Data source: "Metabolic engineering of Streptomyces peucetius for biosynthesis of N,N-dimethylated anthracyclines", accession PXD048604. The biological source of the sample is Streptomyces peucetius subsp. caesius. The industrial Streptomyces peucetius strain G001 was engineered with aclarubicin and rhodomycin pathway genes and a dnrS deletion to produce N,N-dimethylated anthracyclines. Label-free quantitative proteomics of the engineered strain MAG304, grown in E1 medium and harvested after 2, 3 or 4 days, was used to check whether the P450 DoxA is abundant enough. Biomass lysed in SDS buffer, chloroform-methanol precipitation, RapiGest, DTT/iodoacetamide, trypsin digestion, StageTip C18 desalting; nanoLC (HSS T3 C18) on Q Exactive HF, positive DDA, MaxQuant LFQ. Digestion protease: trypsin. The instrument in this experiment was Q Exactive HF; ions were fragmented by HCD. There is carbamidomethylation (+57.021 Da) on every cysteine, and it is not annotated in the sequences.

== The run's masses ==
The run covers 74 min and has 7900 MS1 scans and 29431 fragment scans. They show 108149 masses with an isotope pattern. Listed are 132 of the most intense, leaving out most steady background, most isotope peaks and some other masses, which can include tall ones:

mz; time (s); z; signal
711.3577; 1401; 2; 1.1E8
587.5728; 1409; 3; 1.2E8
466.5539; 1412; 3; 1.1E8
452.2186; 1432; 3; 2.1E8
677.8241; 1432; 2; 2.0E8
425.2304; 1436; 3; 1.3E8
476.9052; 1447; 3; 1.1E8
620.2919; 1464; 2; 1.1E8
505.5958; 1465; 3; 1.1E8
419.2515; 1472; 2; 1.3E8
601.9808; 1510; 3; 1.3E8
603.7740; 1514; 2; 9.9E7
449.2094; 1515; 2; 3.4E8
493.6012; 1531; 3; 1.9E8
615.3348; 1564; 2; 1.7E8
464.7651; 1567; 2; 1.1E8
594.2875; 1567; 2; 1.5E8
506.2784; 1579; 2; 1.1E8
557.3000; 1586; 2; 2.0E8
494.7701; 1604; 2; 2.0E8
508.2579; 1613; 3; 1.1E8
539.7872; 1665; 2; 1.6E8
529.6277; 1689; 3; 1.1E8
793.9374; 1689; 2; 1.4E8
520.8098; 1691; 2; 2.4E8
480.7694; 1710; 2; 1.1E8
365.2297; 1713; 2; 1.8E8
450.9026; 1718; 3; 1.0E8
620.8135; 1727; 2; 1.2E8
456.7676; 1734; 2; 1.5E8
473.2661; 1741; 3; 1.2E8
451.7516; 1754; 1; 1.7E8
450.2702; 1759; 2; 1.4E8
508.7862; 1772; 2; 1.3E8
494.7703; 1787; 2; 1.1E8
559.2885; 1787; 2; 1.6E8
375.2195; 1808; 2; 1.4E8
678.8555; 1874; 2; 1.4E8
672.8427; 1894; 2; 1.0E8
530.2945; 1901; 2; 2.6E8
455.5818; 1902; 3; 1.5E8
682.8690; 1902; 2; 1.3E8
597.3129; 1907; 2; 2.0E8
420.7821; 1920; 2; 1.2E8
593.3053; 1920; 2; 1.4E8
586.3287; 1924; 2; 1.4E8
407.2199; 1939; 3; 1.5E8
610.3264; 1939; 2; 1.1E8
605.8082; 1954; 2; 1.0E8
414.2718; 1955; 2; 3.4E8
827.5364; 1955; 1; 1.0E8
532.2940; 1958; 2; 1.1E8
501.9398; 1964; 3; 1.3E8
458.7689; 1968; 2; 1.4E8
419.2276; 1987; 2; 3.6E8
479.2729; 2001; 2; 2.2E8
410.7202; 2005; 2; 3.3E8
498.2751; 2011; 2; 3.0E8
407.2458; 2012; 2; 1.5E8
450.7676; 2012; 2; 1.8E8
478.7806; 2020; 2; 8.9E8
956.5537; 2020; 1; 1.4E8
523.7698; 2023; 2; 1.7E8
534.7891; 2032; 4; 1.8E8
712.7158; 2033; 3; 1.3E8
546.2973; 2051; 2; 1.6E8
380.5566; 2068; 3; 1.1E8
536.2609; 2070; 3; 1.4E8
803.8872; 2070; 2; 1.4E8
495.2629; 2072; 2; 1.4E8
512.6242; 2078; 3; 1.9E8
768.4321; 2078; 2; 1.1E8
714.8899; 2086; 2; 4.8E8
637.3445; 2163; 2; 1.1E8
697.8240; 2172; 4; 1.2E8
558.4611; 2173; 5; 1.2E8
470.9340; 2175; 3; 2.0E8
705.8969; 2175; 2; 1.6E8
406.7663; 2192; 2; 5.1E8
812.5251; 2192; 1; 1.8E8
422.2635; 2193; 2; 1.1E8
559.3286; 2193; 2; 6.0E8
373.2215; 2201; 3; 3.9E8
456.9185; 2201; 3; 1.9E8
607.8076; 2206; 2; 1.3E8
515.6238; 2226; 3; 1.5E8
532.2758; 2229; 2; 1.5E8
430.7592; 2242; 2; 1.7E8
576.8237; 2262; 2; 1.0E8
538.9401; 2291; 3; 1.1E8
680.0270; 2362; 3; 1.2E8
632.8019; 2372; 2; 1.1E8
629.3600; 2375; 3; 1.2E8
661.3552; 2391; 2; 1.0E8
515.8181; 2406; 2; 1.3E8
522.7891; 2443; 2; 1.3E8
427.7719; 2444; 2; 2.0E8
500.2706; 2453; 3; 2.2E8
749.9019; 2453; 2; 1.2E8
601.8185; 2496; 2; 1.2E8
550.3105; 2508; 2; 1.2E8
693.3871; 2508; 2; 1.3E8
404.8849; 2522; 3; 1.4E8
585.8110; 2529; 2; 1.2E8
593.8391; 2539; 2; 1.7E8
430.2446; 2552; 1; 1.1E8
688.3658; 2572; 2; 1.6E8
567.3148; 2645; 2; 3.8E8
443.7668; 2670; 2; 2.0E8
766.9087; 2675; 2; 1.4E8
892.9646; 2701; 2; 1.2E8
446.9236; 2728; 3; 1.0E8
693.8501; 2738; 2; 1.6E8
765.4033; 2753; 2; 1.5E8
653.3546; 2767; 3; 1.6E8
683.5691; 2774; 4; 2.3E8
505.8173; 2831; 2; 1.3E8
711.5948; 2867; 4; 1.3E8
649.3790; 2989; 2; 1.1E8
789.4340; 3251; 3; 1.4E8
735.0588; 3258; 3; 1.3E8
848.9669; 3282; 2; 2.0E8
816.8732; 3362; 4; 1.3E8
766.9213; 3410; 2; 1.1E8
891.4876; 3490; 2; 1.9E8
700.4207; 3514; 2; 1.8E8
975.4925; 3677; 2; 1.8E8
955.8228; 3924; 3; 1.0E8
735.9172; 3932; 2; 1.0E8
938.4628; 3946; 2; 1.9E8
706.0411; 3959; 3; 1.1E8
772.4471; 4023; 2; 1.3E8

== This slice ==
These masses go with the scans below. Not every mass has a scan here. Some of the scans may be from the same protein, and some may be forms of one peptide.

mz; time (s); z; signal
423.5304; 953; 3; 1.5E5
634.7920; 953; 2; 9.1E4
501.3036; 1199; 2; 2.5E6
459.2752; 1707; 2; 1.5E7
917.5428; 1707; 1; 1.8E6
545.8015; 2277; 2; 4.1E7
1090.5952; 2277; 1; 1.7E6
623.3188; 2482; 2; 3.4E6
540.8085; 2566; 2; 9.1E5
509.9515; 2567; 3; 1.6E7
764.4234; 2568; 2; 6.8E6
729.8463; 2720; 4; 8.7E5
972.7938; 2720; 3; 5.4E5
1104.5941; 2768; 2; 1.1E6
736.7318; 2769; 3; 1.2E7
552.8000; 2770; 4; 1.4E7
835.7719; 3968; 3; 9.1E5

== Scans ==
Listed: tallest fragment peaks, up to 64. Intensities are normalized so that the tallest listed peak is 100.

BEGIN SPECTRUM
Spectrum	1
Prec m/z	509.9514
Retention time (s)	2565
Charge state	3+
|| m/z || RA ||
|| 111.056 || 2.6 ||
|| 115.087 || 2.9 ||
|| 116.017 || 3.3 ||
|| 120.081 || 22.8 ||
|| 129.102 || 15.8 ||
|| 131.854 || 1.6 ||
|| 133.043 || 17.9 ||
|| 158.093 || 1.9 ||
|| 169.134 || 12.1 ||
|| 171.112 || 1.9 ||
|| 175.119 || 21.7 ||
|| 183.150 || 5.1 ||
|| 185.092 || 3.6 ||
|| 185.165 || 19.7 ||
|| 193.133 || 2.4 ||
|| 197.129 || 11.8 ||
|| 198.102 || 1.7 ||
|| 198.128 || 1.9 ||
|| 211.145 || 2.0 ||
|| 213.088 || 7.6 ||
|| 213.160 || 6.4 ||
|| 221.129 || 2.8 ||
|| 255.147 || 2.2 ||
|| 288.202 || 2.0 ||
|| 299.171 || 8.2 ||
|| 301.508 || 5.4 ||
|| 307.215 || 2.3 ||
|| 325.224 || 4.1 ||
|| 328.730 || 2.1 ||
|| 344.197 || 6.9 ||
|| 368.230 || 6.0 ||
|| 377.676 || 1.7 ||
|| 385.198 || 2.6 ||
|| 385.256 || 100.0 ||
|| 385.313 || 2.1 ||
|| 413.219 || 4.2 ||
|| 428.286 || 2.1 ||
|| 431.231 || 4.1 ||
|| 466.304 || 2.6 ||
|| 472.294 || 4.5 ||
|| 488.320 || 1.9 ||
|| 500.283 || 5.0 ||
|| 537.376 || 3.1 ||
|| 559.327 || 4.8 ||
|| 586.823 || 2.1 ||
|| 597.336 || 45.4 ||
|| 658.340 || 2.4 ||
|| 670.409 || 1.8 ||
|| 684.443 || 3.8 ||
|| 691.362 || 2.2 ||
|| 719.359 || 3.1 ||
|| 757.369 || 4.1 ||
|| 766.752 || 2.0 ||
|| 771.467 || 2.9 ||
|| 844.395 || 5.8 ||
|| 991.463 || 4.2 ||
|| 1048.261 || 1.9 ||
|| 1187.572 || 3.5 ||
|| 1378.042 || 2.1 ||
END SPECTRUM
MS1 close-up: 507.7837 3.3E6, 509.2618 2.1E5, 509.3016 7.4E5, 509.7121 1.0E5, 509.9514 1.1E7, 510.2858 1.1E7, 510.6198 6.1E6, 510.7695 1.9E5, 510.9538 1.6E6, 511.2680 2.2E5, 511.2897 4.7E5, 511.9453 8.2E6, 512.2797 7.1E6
Sequence: VLKPVFSCPDPIR
Reliability: confident
Peak assignments: 175.119 = y1 | 288.202 = y2 | 385.256 = y3 | 193.133 = y3^2 | 500.283 = y4 | 597.336 = y5 | 299.171 = y5^2 | 757.369 = y6 | 844.395 = y7 | 991.463 = y8 | 1187.572 = y10 | 658.340 = y11^2 | 213.160 = b2 | 537.376 = b5 | 684.443 = b6 | 771.467 = b7 | 158.093 = y1-NH3 | 368.230 = y3-NH3 | 211.145 = b4-NH3^2 | 185.165 = a2 | 169.134 = internal PV-CO | 185.092 = internal PD-CO | 197.129 = internal PV | 213.088 = internal PD | 325.224 = internal KPV | 344.197 = internal PVF | 431.231 = internal PVFS | 472.294 = internal KPVF | 120.081 = immonium F | 133.043 = immonium C(cam)

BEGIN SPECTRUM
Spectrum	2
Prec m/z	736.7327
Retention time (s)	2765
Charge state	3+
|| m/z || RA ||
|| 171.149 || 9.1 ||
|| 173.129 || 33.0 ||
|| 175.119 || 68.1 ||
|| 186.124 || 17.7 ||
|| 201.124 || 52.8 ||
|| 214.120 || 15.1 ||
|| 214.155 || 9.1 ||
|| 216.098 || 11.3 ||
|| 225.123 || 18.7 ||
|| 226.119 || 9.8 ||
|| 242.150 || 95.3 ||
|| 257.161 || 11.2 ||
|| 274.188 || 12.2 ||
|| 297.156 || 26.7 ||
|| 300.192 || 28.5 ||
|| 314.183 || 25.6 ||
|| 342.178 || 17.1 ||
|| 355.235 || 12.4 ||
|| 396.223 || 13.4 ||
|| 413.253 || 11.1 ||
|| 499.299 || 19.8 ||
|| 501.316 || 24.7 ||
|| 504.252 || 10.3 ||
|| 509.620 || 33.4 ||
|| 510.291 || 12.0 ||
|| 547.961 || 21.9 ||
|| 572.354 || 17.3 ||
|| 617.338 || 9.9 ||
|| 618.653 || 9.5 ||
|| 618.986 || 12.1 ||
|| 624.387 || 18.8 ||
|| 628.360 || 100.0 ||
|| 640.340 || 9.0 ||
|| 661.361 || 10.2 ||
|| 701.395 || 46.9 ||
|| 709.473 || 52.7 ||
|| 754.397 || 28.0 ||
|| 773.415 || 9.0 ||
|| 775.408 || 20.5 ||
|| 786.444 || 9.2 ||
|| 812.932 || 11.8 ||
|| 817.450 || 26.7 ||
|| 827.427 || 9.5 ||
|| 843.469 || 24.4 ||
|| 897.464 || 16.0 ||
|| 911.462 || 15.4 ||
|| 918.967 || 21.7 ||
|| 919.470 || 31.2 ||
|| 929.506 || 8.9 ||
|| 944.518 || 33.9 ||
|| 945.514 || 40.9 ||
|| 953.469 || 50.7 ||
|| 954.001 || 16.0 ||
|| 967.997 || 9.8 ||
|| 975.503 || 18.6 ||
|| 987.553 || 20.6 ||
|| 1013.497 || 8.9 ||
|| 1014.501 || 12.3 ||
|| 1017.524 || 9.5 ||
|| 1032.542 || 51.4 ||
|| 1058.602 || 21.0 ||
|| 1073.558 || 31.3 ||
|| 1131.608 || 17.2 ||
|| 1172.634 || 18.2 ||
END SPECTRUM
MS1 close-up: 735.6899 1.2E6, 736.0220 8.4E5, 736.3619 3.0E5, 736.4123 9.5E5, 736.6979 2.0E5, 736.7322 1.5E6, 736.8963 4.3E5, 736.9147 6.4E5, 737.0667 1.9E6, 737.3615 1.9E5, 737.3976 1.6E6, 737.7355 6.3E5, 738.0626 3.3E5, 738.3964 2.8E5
Sequence: LQLPDDRDGLRLDEGQIVR
Reliability: confident
Peak assignments: 175.119 = y1 | 274.188 = y2 | 572.354 = y5 | 701.395 = y6 | 929.506 = y8 | 628.360 = y11^2 | 618.653 = y16^3 | 242.150 = b2 | 355.235 = b3 | 953.469 = b8 | 640.340 = b11^2 | 754.397 = b13^2 | 911.462 = b16^2 | 967.997 = b17^2 | 257.161 = y2-NH3 | 812.932 = y14-NH3^2 | 918.967 = y16-NH3^2 | 975.503 = y17-NH3^2 | 225.123 = b2-NH3 | 214.155 = a2 | 618.986 = y16^3 13C | 919.470 = y16-NH3^2 13C
Probably mixed in: SLVVETGGLDAGVVR, 2+, precursor 736.41. Ions: 201.124 = b2 | 300.192 = b3 | 501.316 = y5 | 786.444 = y8 | 843.469 = y9 | 944.518 = y10 | 1073.558 = y11 | 1172.634 = y12

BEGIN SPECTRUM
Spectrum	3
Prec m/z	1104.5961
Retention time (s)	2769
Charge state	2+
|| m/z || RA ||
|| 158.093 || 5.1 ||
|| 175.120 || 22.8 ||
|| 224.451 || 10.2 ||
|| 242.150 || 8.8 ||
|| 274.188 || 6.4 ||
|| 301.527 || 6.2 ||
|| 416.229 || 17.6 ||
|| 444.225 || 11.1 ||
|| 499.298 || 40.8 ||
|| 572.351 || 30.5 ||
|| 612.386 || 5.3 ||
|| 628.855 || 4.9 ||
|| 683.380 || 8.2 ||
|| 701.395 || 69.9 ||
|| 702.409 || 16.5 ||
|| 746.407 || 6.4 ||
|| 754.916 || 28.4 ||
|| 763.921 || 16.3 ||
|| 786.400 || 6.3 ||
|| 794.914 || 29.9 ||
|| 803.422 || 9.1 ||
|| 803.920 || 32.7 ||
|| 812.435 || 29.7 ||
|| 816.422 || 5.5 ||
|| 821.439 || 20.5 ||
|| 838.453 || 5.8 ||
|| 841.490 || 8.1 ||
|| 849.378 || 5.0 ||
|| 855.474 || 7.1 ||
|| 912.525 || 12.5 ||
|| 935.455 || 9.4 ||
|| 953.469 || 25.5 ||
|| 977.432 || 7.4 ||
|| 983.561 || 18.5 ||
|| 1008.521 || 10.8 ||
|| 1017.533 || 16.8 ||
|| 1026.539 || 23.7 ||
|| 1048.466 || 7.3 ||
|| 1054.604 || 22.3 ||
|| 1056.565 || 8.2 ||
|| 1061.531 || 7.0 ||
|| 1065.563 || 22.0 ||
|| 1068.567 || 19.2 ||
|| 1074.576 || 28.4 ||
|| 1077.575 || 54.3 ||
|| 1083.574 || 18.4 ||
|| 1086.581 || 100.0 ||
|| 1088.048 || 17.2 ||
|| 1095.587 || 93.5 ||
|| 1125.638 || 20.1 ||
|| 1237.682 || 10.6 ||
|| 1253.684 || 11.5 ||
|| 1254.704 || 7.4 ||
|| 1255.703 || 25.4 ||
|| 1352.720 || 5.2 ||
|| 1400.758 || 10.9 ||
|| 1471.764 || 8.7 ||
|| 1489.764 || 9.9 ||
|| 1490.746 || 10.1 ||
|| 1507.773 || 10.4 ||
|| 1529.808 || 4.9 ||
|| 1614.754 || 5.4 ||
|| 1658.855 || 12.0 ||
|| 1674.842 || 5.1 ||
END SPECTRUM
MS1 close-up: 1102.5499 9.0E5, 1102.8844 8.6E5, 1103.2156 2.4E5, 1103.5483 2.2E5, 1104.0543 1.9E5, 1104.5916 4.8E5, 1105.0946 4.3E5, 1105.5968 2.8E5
The same neutral mass as scan 2, at another charge and at about the same time. The peaks in common include scan 2's b2, b8, y1, y2, y5 and y6.
Sequence: LQLPDDRDGLRLDEGQIVR
Reliability: confident
Peak assignments: 175.120 = y1 | 274.188 = y2 | 572.351 = y5 | 701.395 = y6 | 816.422 = y7 | 1255.703 = y11 | 763.921 = y13^2 | 821.439 = y14^2 | 242.150 = b2 | 838.453 = b7 | 953.469 = b8 | 1507.773 = b13 | 1017.533 = b18^2 | 158.093 = y1-NH3 | 683.380 = y6-H2O | 1068.567 = y9-NH3 | 1352.720 = y12-H2O | 754.916 = y13-H2O^2 | 812.435 = y14-H2O^2 | 935.455 = b8-H2O | 1489.764 = b13-H2O | 1490.746 = b13-NH3 | 1008.521 = b18-H2O^2 | 1095.587 = precursor-H2O^2

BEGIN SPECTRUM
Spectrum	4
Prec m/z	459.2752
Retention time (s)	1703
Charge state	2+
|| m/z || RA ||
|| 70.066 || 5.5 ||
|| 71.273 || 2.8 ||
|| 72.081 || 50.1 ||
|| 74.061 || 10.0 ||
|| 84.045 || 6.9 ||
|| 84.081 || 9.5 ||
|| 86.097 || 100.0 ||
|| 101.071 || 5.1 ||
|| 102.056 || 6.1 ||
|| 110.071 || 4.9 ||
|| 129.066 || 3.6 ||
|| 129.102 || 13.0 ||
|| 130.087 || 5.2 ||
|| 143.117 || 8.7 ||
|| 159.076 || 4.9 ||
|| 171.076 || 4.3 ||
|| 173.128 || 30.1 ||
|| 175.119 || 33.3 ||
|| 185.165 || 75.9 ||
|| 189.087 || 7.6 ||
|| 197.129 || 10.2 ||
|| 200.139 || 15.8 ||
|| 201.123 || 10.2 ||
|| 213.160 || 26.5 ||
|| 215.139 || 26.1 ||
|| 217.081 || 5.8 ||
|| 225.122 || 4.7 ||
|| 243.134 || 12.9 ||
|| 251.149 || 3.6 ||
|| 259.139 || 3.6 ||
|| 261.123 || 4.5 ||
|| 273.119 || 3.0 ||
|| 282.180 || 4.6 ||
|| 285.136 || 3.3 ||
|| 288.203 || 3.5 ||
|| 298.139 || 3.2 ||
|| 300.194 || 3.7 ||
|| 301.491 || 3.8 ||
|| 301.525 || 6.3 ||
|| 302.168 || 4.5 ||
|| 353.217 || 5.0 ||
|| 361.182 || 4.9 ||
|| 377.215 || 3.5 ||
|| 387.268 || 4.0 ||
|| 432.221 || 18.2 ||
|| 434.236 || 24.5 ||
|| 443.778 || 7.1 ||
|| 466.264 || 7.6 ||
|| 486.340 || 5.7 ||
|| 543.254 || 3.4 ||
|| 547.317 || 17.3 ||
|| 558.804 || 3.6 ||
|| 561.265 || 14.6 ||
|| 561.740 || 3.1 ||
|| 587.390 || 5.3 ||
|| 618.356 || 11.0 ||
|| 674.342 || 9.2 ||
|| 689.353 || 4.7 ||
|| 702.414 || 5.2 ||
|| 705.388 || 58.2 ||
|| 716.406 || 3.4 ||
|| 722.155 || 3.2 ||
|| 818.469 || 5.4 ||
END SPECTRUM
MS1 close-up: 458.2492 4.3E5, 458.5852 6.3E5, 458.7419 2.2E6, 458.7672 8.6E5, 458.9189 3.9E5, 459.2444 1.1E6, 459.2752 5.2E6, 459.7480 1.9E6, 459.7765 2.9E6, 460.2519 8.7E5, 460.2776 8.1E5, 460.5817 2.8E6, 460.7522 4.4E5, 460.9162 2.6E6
Sequence: VLSAIGTTR
Reliability: confident
Peak assignments: 175.119 = y1 | 377.215 = y3 | 434.236 = y4 | 547.317 = y5 | 618.356 = y6 | 705.388 = y7 | 818.469 = y8 | 213.160 = b2 | 300.194 = b3 | 259.139 = y2-NH3 | 282.180 = b3-H2O | 353.217 = b4-H2O | 185.165 = a2 | 159.076 = internal SA | 173.128 = internal LS-CO | 201.123 = internal LS | 72.081 = immonium V | 74.061 = immonium T | 86.097 = immonium L/I

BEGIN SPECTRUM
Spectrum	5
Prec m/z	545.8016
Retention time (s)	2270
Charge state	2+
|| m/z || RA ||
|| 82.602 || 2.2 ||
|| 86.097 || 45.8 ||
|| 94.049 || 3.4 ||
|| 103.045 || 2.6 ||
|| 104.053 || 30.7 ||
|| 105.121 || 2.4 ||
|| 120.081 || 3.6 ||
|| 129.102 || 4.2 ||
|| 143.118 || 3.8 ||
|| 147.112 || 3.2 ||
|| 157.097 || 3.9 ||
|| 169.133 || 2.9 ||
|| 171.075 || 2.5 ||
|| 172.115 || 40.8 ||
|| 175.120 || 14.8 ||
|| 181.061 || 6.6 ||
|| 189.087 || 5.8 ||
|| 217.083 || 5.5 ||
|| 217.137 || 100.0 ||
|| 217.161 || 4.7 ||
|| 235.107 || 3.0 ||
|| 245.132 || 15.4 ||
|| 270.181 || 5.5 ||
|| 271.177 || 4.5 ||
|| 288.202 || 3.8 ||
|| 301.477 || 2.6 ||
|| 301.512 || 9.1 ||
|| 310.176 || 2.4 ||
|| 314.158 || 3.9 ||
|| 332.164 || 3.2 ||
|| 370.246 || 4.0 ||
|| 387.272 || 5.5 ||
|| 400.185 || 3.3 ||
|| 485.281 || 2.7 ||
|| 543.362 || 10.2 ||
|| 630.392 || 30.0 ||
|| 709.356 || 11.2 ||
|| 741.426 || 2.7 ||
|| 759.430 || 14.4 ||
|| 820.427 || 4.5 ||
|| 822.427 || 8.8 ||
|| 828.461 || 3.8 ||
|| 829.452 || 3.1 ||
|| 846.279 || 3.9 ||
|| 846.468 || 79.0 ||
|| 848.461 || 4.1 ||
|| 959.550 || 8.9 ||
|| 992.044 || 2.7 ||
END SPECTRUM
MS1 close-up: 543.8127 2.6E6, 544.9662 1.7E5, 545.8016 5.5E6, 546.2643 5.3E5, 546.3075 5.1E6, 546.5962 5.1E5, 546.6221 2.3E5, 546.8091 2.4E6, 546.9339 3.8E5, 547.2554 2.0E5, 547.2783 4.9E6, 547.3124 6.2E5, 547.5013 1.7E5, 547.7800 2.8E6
Sequence: MLSESGVVLR
Reliability: confident
Protein: Helix-turn-helix domain-containing protein (OGH68_08015, A0ABY6I597)
Peak assignments: 175.120 = y1 | 288.202 = y2 | 387.272 = y3 | 543.362 = y5 | 630.392 = y6 | 759.430 = y7 | 846.468 = y8 | 959.550 = y9 | 245.132 = b2 | 332.164 = b3 | 271.177 = y2-NH3 | 370.246 = y3-NH3 | 741.426 = y7-H2O | 828.461 = y8-H2O | 829.452 = y8-NH3 | 314.158 = b3-H2O | 217.137 = a2 | 129.102 = internal GV-CO | 157.097 = internal GV | 189.087 = internal SE-CO | 217.083 = internal SE | 86.097 = immonium L/I | 104.053 = immonium M

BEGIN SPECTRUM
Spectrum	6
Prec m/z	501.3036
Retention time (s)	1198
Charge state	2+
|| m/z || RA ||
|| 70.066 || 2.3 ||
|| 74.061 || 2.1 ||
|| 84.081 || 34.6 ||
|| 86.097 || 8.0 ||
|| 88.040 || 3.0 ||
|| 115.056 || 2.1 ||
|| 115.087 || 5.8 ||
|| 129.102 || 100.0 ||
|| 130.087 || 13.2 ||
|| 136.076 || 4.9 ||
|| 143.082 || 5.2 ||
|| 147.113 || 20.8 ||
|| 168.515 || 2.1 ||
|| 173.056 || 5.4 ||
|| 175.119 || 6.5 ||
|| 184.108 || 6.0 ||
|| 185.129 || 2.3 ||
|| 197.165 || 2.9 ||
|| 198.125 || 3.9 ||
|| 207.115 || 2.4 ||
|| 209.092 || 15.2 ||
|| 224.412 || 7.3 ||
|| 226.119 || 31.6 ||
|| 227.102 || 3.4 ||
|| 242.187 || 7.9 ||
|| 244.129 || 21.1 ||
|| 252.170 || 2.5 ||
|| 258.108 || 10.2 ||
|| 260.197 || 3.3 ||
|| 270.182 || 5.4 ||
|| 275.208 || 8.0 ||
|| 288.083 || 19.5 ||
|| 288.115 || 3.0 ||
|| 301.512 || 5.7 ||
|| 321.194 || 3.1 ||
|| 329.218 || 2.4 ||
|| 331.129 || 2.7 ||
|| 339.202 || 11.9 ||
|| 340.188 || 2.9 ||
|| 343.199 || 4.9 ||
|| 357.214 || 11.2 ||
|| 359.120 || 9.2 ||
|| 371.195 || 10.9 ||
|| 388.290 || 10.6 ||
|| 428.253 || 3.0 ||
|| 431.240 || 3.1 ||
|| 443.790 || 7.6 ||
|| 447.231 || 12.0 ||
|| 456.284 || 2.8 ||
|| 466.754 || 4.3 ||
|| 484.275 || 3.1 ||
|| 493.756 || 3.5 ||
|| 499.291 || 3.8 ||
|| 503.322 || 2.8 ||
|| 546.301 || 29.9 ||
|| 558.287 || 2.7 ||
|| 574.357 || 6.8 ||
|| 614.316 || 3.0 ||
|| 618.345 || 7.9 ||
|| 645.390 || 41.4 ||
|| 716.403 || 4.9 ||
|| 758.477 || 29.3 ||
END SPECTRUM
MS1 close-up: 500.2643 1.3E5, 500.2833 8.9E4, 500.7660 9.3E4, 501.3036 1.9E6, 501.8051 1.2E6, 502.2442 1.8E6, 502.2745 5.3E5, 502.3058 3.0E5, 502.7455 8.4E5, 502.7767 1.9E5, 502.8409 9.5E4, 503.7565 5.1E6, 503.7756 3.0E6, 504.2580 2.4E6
Sequence: DKLAADLKK
Reliability: confident
Protein: Helix-turn-helix domain-containing protein (OGH68_08015, A0ABY6I597)
Peak assignments: 147.113 = y1 | 275.208 = y2 | 388.290 = y3 | 503.322 = y4 | 574.357 = y5 | 645.390 = y6 | 758.477 = y7 | 443.790 = y8^2 | 244.129 = b2 | 357.214 = b3 | 428.253 = b4 | 499.291 = b5 | 614.316 = b6 | 129.102 = y1-H2O | 130.087 = y1-NH3 | 226.119 = b2-H2O | 227.102 = b2-NH3 | 339.202 = b3-H2O | 340.188 = b3-NH3 | 88.040 = a1 | 329.218 = a3 | 258.108 = internal AAD | 371.195 = internal LAAD | 84.081 = immonium K-NH3 | 86.097 = immonium L/I

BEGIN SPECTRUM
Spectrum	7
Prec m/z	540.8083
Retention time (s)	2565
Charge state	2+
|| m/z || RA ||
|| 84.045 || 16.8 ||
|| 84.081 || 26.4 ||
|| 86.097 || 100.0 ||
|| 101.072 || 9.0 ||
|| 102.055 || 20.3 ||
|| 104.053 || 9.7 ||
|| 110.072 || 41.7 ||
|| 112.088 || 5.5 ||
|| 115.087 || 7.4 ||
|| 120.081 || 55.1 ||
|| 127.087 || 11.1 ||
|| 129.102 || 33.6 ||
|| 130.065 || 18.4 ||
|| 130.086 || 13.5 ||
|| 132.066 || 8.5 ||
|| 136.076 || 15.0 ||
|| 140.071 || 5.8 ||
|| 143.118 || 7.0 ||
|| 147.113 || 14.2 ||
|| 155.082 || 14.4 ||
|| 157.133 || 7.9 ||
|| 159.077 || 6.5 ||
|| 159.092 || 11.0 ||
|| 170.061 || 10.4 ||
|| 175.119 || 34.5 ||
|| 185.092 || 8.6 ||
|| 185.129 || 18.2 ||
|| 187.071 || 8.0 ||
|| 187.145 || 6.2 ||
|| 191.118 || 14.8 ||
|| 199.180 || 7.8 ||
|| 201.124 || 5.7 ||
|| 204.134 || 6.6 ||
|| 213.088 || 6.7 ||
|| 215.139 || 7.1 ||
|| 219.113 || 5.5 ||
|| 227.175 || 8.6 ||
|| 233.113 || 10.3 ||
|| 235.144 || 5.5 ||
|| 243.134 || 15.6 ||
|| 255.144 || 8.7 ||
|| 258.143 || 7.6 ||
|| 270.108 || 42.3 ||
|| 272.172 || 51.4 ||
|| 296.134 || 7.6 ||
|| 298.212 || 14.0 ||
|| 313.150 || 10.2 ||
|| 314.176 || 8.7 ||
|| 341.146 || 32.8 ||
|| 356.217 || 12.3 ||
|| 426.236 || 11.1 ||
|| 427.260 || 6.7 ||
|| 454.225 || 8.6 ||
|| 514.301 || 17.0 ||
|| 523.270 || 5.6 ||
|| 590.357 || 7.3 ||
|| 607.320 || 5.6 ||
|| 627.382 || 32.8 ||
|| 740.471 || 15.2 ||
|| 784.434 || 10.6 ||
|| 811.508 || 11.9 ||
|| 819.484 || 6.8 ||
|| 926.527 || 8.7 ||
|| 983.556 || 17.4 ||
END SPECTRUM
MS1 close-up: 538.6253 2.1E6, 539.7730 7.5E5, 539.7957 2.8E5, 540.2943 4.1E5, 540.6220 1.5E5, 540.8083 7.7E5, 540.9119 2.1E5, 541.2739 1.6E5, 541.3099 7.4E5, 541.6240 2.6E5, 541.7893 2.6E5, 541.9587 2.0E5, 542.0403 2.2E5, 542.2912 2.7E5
Sequence: PGDALLLEPR
Reliability: confident
Peak assignments: 175.119 = y1 | 272.172 = y2 | 514.301 = y4 | 627.382 = y5 | 740.471 = y6 | 811.508 = y7 | 926.527 = y8 | 983.556 = y9 | 155.082 = b2 | 270.108 = b3 | 341.146 = b4 | 454.225 = b5 | 255.144 = y2-NH3 | 127.087 = a2 | 313.150 = a4 | 426.236 = a5 | 157.133 = internal AL-CO | 159.077 = internal DA-CO | 185.129 = internal AL | 187.071 = internal DA | 199.180 = internal LL-CO | 215.139 = internal LE-CO | 227.175 = internal LL | 243.134 = internal LE | 298.212 = internal ALL | 356.217 = internal LLE | 84.045 = immonium E-H2O | 86.097 = immonium L/I | 102.055 = immonium E | 112.088 = immonium R-NH3

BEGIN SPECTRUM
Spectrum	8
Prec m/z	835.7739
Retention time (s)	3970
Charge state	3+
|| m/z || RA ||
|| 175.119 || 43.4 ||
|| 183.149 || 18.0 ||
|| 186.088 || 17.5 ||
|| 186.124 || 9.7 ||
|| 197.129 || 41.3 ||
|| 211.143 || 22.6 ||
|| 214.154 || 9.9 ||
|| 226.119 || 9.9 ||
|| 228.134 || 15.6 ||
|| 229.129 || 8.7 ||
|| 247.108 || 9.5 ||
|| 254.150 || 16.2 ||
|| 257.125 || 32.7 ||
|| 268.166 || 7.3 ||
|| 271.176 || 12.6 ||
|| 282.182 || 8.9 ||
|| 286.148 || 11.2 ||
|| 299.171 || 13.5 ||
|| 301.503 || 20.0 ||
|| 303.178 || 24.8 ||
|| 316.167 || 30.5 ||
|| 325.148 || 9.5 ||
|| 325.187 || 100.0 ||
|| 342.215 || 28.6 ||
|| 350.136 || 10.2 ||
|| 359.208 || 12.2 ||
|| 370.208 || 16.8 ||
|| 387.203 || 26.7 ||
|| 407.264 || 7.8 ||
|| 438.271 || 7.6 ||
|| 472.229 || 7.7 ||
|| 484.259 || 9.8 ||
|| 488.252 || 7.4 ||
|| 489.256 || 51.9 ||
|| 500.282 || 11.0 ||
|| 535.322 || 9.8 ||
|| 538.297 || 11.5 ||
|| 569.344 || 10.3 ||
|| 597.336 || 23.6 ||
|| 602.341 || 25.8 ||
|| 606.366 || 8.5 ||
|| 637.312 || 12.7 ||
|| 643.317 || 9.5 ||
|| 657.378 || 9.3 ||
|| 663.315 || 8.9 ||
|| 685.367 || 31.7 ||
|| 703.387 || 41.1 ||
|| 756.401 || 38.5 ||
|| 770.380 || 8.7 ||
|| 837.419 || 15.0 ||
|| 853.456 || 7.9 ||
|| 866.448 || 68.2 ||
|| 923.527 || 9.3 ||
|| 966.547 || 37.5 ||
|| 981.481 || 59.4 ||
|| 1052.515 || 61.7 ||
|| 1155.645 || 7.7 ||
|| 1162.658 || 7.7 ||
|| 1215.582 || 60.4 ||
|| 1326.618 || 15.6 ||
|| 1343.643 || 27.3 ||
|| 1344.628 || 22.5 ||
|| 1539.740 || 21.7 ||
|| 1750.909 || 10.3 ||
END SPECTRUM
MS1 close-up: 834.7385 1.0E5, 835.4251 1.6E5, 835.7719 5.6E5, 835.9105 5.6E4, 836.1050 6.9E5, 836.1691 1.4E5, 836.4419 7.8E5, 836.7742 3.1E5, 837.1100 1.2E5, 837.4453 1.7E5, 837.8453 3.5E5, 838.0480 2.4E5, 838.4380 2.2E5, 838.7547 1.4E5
Sequence: LGGAAPAFAPLPVQYADYTLWQR
Reliability: confident
Peak assignments: 175.119 = y1 | 303.178 = y2 | 489.256 = y3 | 602.341 = y4 | 703.387 = y5 | 866.448 = y6 | 981.481 = y7 | 1052.515 = y8 | 1215.582 = y9 | 1343.643 = y10 | 1539.740 = y12 | 770.380 = y12^2 | 228.134 = b3 | 299.171 = b4 | 370.208 = b5 | 538.297 = b7 | 685.367 = b8 | 756.401 = b9 | 853.456 = b10 | 966.547 = b11 | 1162.658 = b13 | 286.148 = y2-NH3 | 472.229 = y3-NH3 | 1326.618 = y10-NH3 | 663.315 = y10-H2O^2 | 271.176 = a4 | 342.215 = a5 | 183.149 = internal PL-CO | 186.088 = internal GGA | 197.129 = internal PV | 211.143 = internal PL | 257.125 = internal GGAA | 282.182 = internal APL | 316.167 = internal PAF | 325.187 = internal PVQ | 350.136 = internal YAD | 387.203 = internal APAF | 407.264 = internal PLPV | 438.271 = internal LPVQ | 484.259 = internal PAFAP | 488.252 = internal PVQY | 535.322 = internal PLPVQ | 597.336 = internal PAFAPL

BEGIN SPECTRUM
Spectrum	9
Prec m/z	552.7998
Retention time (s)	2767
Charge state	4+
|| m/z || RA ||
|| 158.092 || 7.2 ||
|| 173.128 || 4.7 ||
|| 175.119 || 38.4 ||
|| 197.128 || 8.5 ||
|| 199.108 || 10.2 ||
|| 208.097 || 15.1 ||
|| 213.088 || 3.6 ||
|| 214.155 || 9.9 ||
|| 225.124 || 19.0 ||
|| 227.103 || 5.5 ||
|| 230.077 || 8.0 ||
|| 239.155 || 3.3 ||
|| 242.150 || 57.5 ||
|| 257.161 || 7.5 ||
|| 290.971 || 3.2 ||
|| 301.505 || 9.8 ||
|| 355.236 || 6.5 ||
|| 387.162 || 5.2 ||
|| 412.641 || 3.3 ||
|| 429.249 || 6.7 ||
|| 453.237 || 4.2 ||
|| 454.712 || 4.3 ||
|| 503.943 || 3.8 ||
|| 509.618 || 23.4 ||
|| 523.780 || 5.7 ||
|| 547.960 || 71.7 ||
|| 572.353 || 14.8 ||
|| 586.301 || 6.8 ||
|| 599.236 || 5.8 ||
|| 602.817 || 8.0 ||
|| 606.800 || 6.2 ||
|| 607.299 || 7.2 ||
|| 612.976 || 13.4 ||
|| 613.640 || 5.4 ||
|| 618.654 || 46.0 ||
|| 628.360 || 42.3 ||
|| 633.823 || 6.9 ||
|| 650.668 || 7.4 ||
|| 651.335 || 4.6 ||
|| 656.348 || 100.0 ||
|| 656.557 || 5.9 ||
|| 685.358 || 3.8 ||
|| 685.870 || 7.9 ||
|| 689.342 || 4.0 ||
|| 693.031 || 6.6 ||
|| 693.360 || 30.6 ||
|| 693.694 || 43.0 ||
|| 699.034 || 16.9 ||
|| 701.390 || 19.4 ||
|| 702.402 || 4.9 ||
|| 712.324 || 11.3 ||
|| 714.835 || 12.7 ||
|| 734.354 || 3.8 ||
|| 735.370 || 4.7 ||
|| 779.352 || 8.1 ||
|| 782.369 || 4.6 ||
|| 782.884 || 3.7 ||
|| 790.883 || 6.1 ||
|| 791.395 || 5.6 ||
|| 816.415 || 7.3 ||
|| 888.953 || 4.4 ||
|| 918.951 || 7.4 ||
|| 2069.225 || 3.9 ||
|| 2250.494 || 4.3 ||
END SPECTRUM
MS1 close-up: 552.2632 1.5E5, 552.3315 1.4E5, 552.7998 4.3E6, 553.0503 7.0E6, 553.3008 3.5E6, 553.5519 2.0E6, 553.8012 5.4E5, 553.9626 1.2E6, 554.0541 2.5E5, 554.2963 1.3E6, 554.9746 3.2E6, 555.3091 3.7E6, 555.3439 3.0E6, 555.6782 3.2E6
Same neutral mass as scan 2, at another charge and at about the same time. The peaks in common include that scan's b2, b3, y1, y5, y6, y11^2 and y16^3.
Sequence: LQLPDDRDGLRLDEGQIVR
Reliability: confident
Peak assignments: 175.119 = y1 | 572.353 = y5 | 701.390 = y6 | 816.415 = y7 | 628.360 = y11^2 | 685.870 = y12^2 | 509.618 = y13^3 | 547.960 = y14^3 | 586.301 = y15^3 | 618.654 = y16^3 | 656.348 = y17^3 | 699.034 = y18^3 | 242.150 = b2 | 355.236 = b3 | 158.092 = y1-NH3 | 257.161 = y2-NH3 | 225.124 = b2-NH3 | 214.155 = a2 | 213.088 = internal PD | 387.162 = internal DDR

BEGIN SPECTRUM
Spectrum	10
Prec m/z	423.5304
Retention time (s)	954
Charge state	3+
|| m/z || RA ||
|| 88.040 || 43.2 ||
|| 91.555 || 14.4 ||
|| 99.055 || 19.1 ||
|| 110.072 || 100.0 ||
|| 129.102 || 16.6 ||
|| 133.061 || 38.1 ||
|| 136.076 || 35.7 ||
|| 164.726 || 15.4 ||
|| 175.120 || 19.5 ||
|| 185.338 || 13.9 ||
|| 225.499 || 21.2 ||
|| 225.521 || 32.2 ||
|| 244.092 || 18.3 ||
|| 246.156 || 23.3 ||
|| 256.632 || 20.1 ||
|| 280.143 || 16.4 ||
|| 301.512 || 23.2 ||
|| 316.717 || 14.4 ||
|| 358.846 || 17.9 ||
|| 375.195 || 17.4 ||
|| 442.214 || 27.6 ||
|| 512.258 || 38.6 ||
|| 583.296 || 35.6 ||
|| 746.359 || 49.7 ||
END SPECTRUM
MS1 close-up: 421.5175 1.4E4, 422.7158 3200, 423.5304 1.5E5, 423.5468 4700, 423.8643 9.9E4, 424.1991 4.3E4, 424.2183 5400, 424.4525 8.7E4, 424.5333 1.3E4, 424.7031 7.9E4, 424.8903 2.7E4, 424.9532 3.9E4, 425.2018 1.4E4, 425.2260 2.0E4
Sequence: DQAAHYAHEAR
Reliability: confident
Protein: DUF5324 family protein (OGH68_18715, A0ABY6I8H2)
Peak assignments: 175.120 = y1 | 246.156 = y2 | 375.195 = y3 | 512.258 = y4 | 256.632 = y4^2 | 583.296 = y5 | 746.359 = y6 | 442.214 = y7^2 | 244.092 = b2 | 88.040 = a1 | 280.143 = internal AAH | 110.072 = immonium H | 136.076 = immonium Y

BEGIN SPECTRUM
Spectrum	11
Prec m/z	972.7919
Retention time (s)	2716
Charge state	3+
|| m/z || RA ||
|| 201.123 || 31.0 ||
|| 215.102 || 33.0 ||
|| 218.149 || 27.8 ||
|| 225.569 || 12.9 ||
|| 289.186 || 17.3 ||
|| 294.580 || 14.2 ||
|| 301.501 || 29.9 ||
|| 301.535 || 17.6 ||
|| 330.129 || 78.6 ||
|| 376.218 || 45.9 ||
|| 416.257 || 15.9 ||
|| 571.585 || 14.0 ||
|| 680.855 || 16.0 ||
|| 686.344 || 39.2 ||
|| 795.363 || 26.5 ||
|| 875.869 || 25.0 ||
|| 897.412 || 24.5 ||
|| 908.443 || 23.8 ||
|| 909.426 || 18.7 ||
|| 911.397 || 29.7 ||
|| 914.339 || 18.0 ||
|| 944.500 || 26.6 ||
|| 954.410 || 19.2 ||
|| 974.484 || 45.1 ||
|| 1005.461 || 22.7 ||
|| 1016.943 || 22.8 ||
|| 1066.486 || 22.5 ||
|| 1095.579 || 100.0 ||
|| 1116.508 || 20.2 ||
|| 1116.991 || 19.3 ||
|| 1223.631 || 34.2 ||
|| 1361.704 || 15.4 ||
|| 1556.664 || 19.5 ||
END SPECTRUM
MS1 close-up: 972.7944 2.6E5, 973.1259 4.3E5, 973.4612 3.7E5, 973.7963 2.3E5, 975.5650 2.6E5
Sequence: DVDISQHITNCASDHGAPNVVYFSAAK
Reliability: confident
Peak assignments: 218.149 = y2 | 289.186 = y3 | 376.218 = y4 | 686.344 = y6 | 1095.579 = y10 | 1223.631 = y12 | 680.855 = y13^2 | 897.412 = y17^2 | 215.102 = b2 | 330.129 = b3 | 795.363 = b7 | 908.443 = b8 | 1556.664 = b14 | 875.869 = b16^2 | 911.397 = b17^2 | 1016.943 = b19^2 | 1066.486 = b20^2 | 201.123 = y2-NH3

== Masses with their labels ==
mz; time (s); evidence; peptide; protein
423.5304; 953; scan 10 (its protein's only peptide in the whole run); DQAAHYAHEAR; DUF5324 family protein (A0ABY6I8H2) (rests on one peptide)
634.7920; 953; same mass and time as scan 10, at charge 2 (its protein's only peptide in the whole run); DQAAHYAHEAR; DUF5324 family protein (A0ABY6I8H2) (rests on one peptide)
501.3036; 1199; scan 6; DKLAADLKK; Helix-turn-helix domain-containing protein (A0ABY6I597)
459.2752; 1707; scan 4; VLSAIGTTR; -
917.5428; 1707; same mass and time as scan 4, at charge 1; VLSAIGTTR; -
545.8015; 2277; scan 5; MLSESGVVLR; Helix-turn-helix domain-containing protein (A0ABY6I597)
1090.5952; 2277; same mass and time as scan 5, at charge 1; MLSESGVVLR; Helix-turn-helix domain-containing protein (A0ABY6I597)
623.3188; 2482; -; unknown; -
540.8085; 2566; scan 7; PGDALLLEPR; -
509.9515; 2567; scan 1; VLKPVFSCPDPIR; -
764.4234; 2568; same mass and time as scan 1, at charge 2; VLKPVFSCPDPIR; -
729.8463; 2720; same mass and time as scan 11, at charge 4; DVDISQHITNCASDHGAPNVVYFSAAK; -
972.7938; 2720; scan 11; DVDISQHITNCASDHGAPNVVYFSAAK; -
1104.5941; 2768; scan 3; LQLPDDRDGLRLDEGQIVR; -
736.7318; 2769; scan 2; LQLPDDRDGLRLDEGQIVR; -
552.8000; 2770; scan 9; LQLPDDRDGLRLDEGQIVR; -
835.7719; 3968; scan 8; LGGAAPAFAPLPVQYADYTLWQR; -

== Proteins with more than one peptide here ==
- Scans 5 and 6: 2 peptides of Helix-turn-helix domain-containing protein (OGH68_08015, A0ABY6I597). These scans cover residues 17-25 and 50-59 of its 73 residues.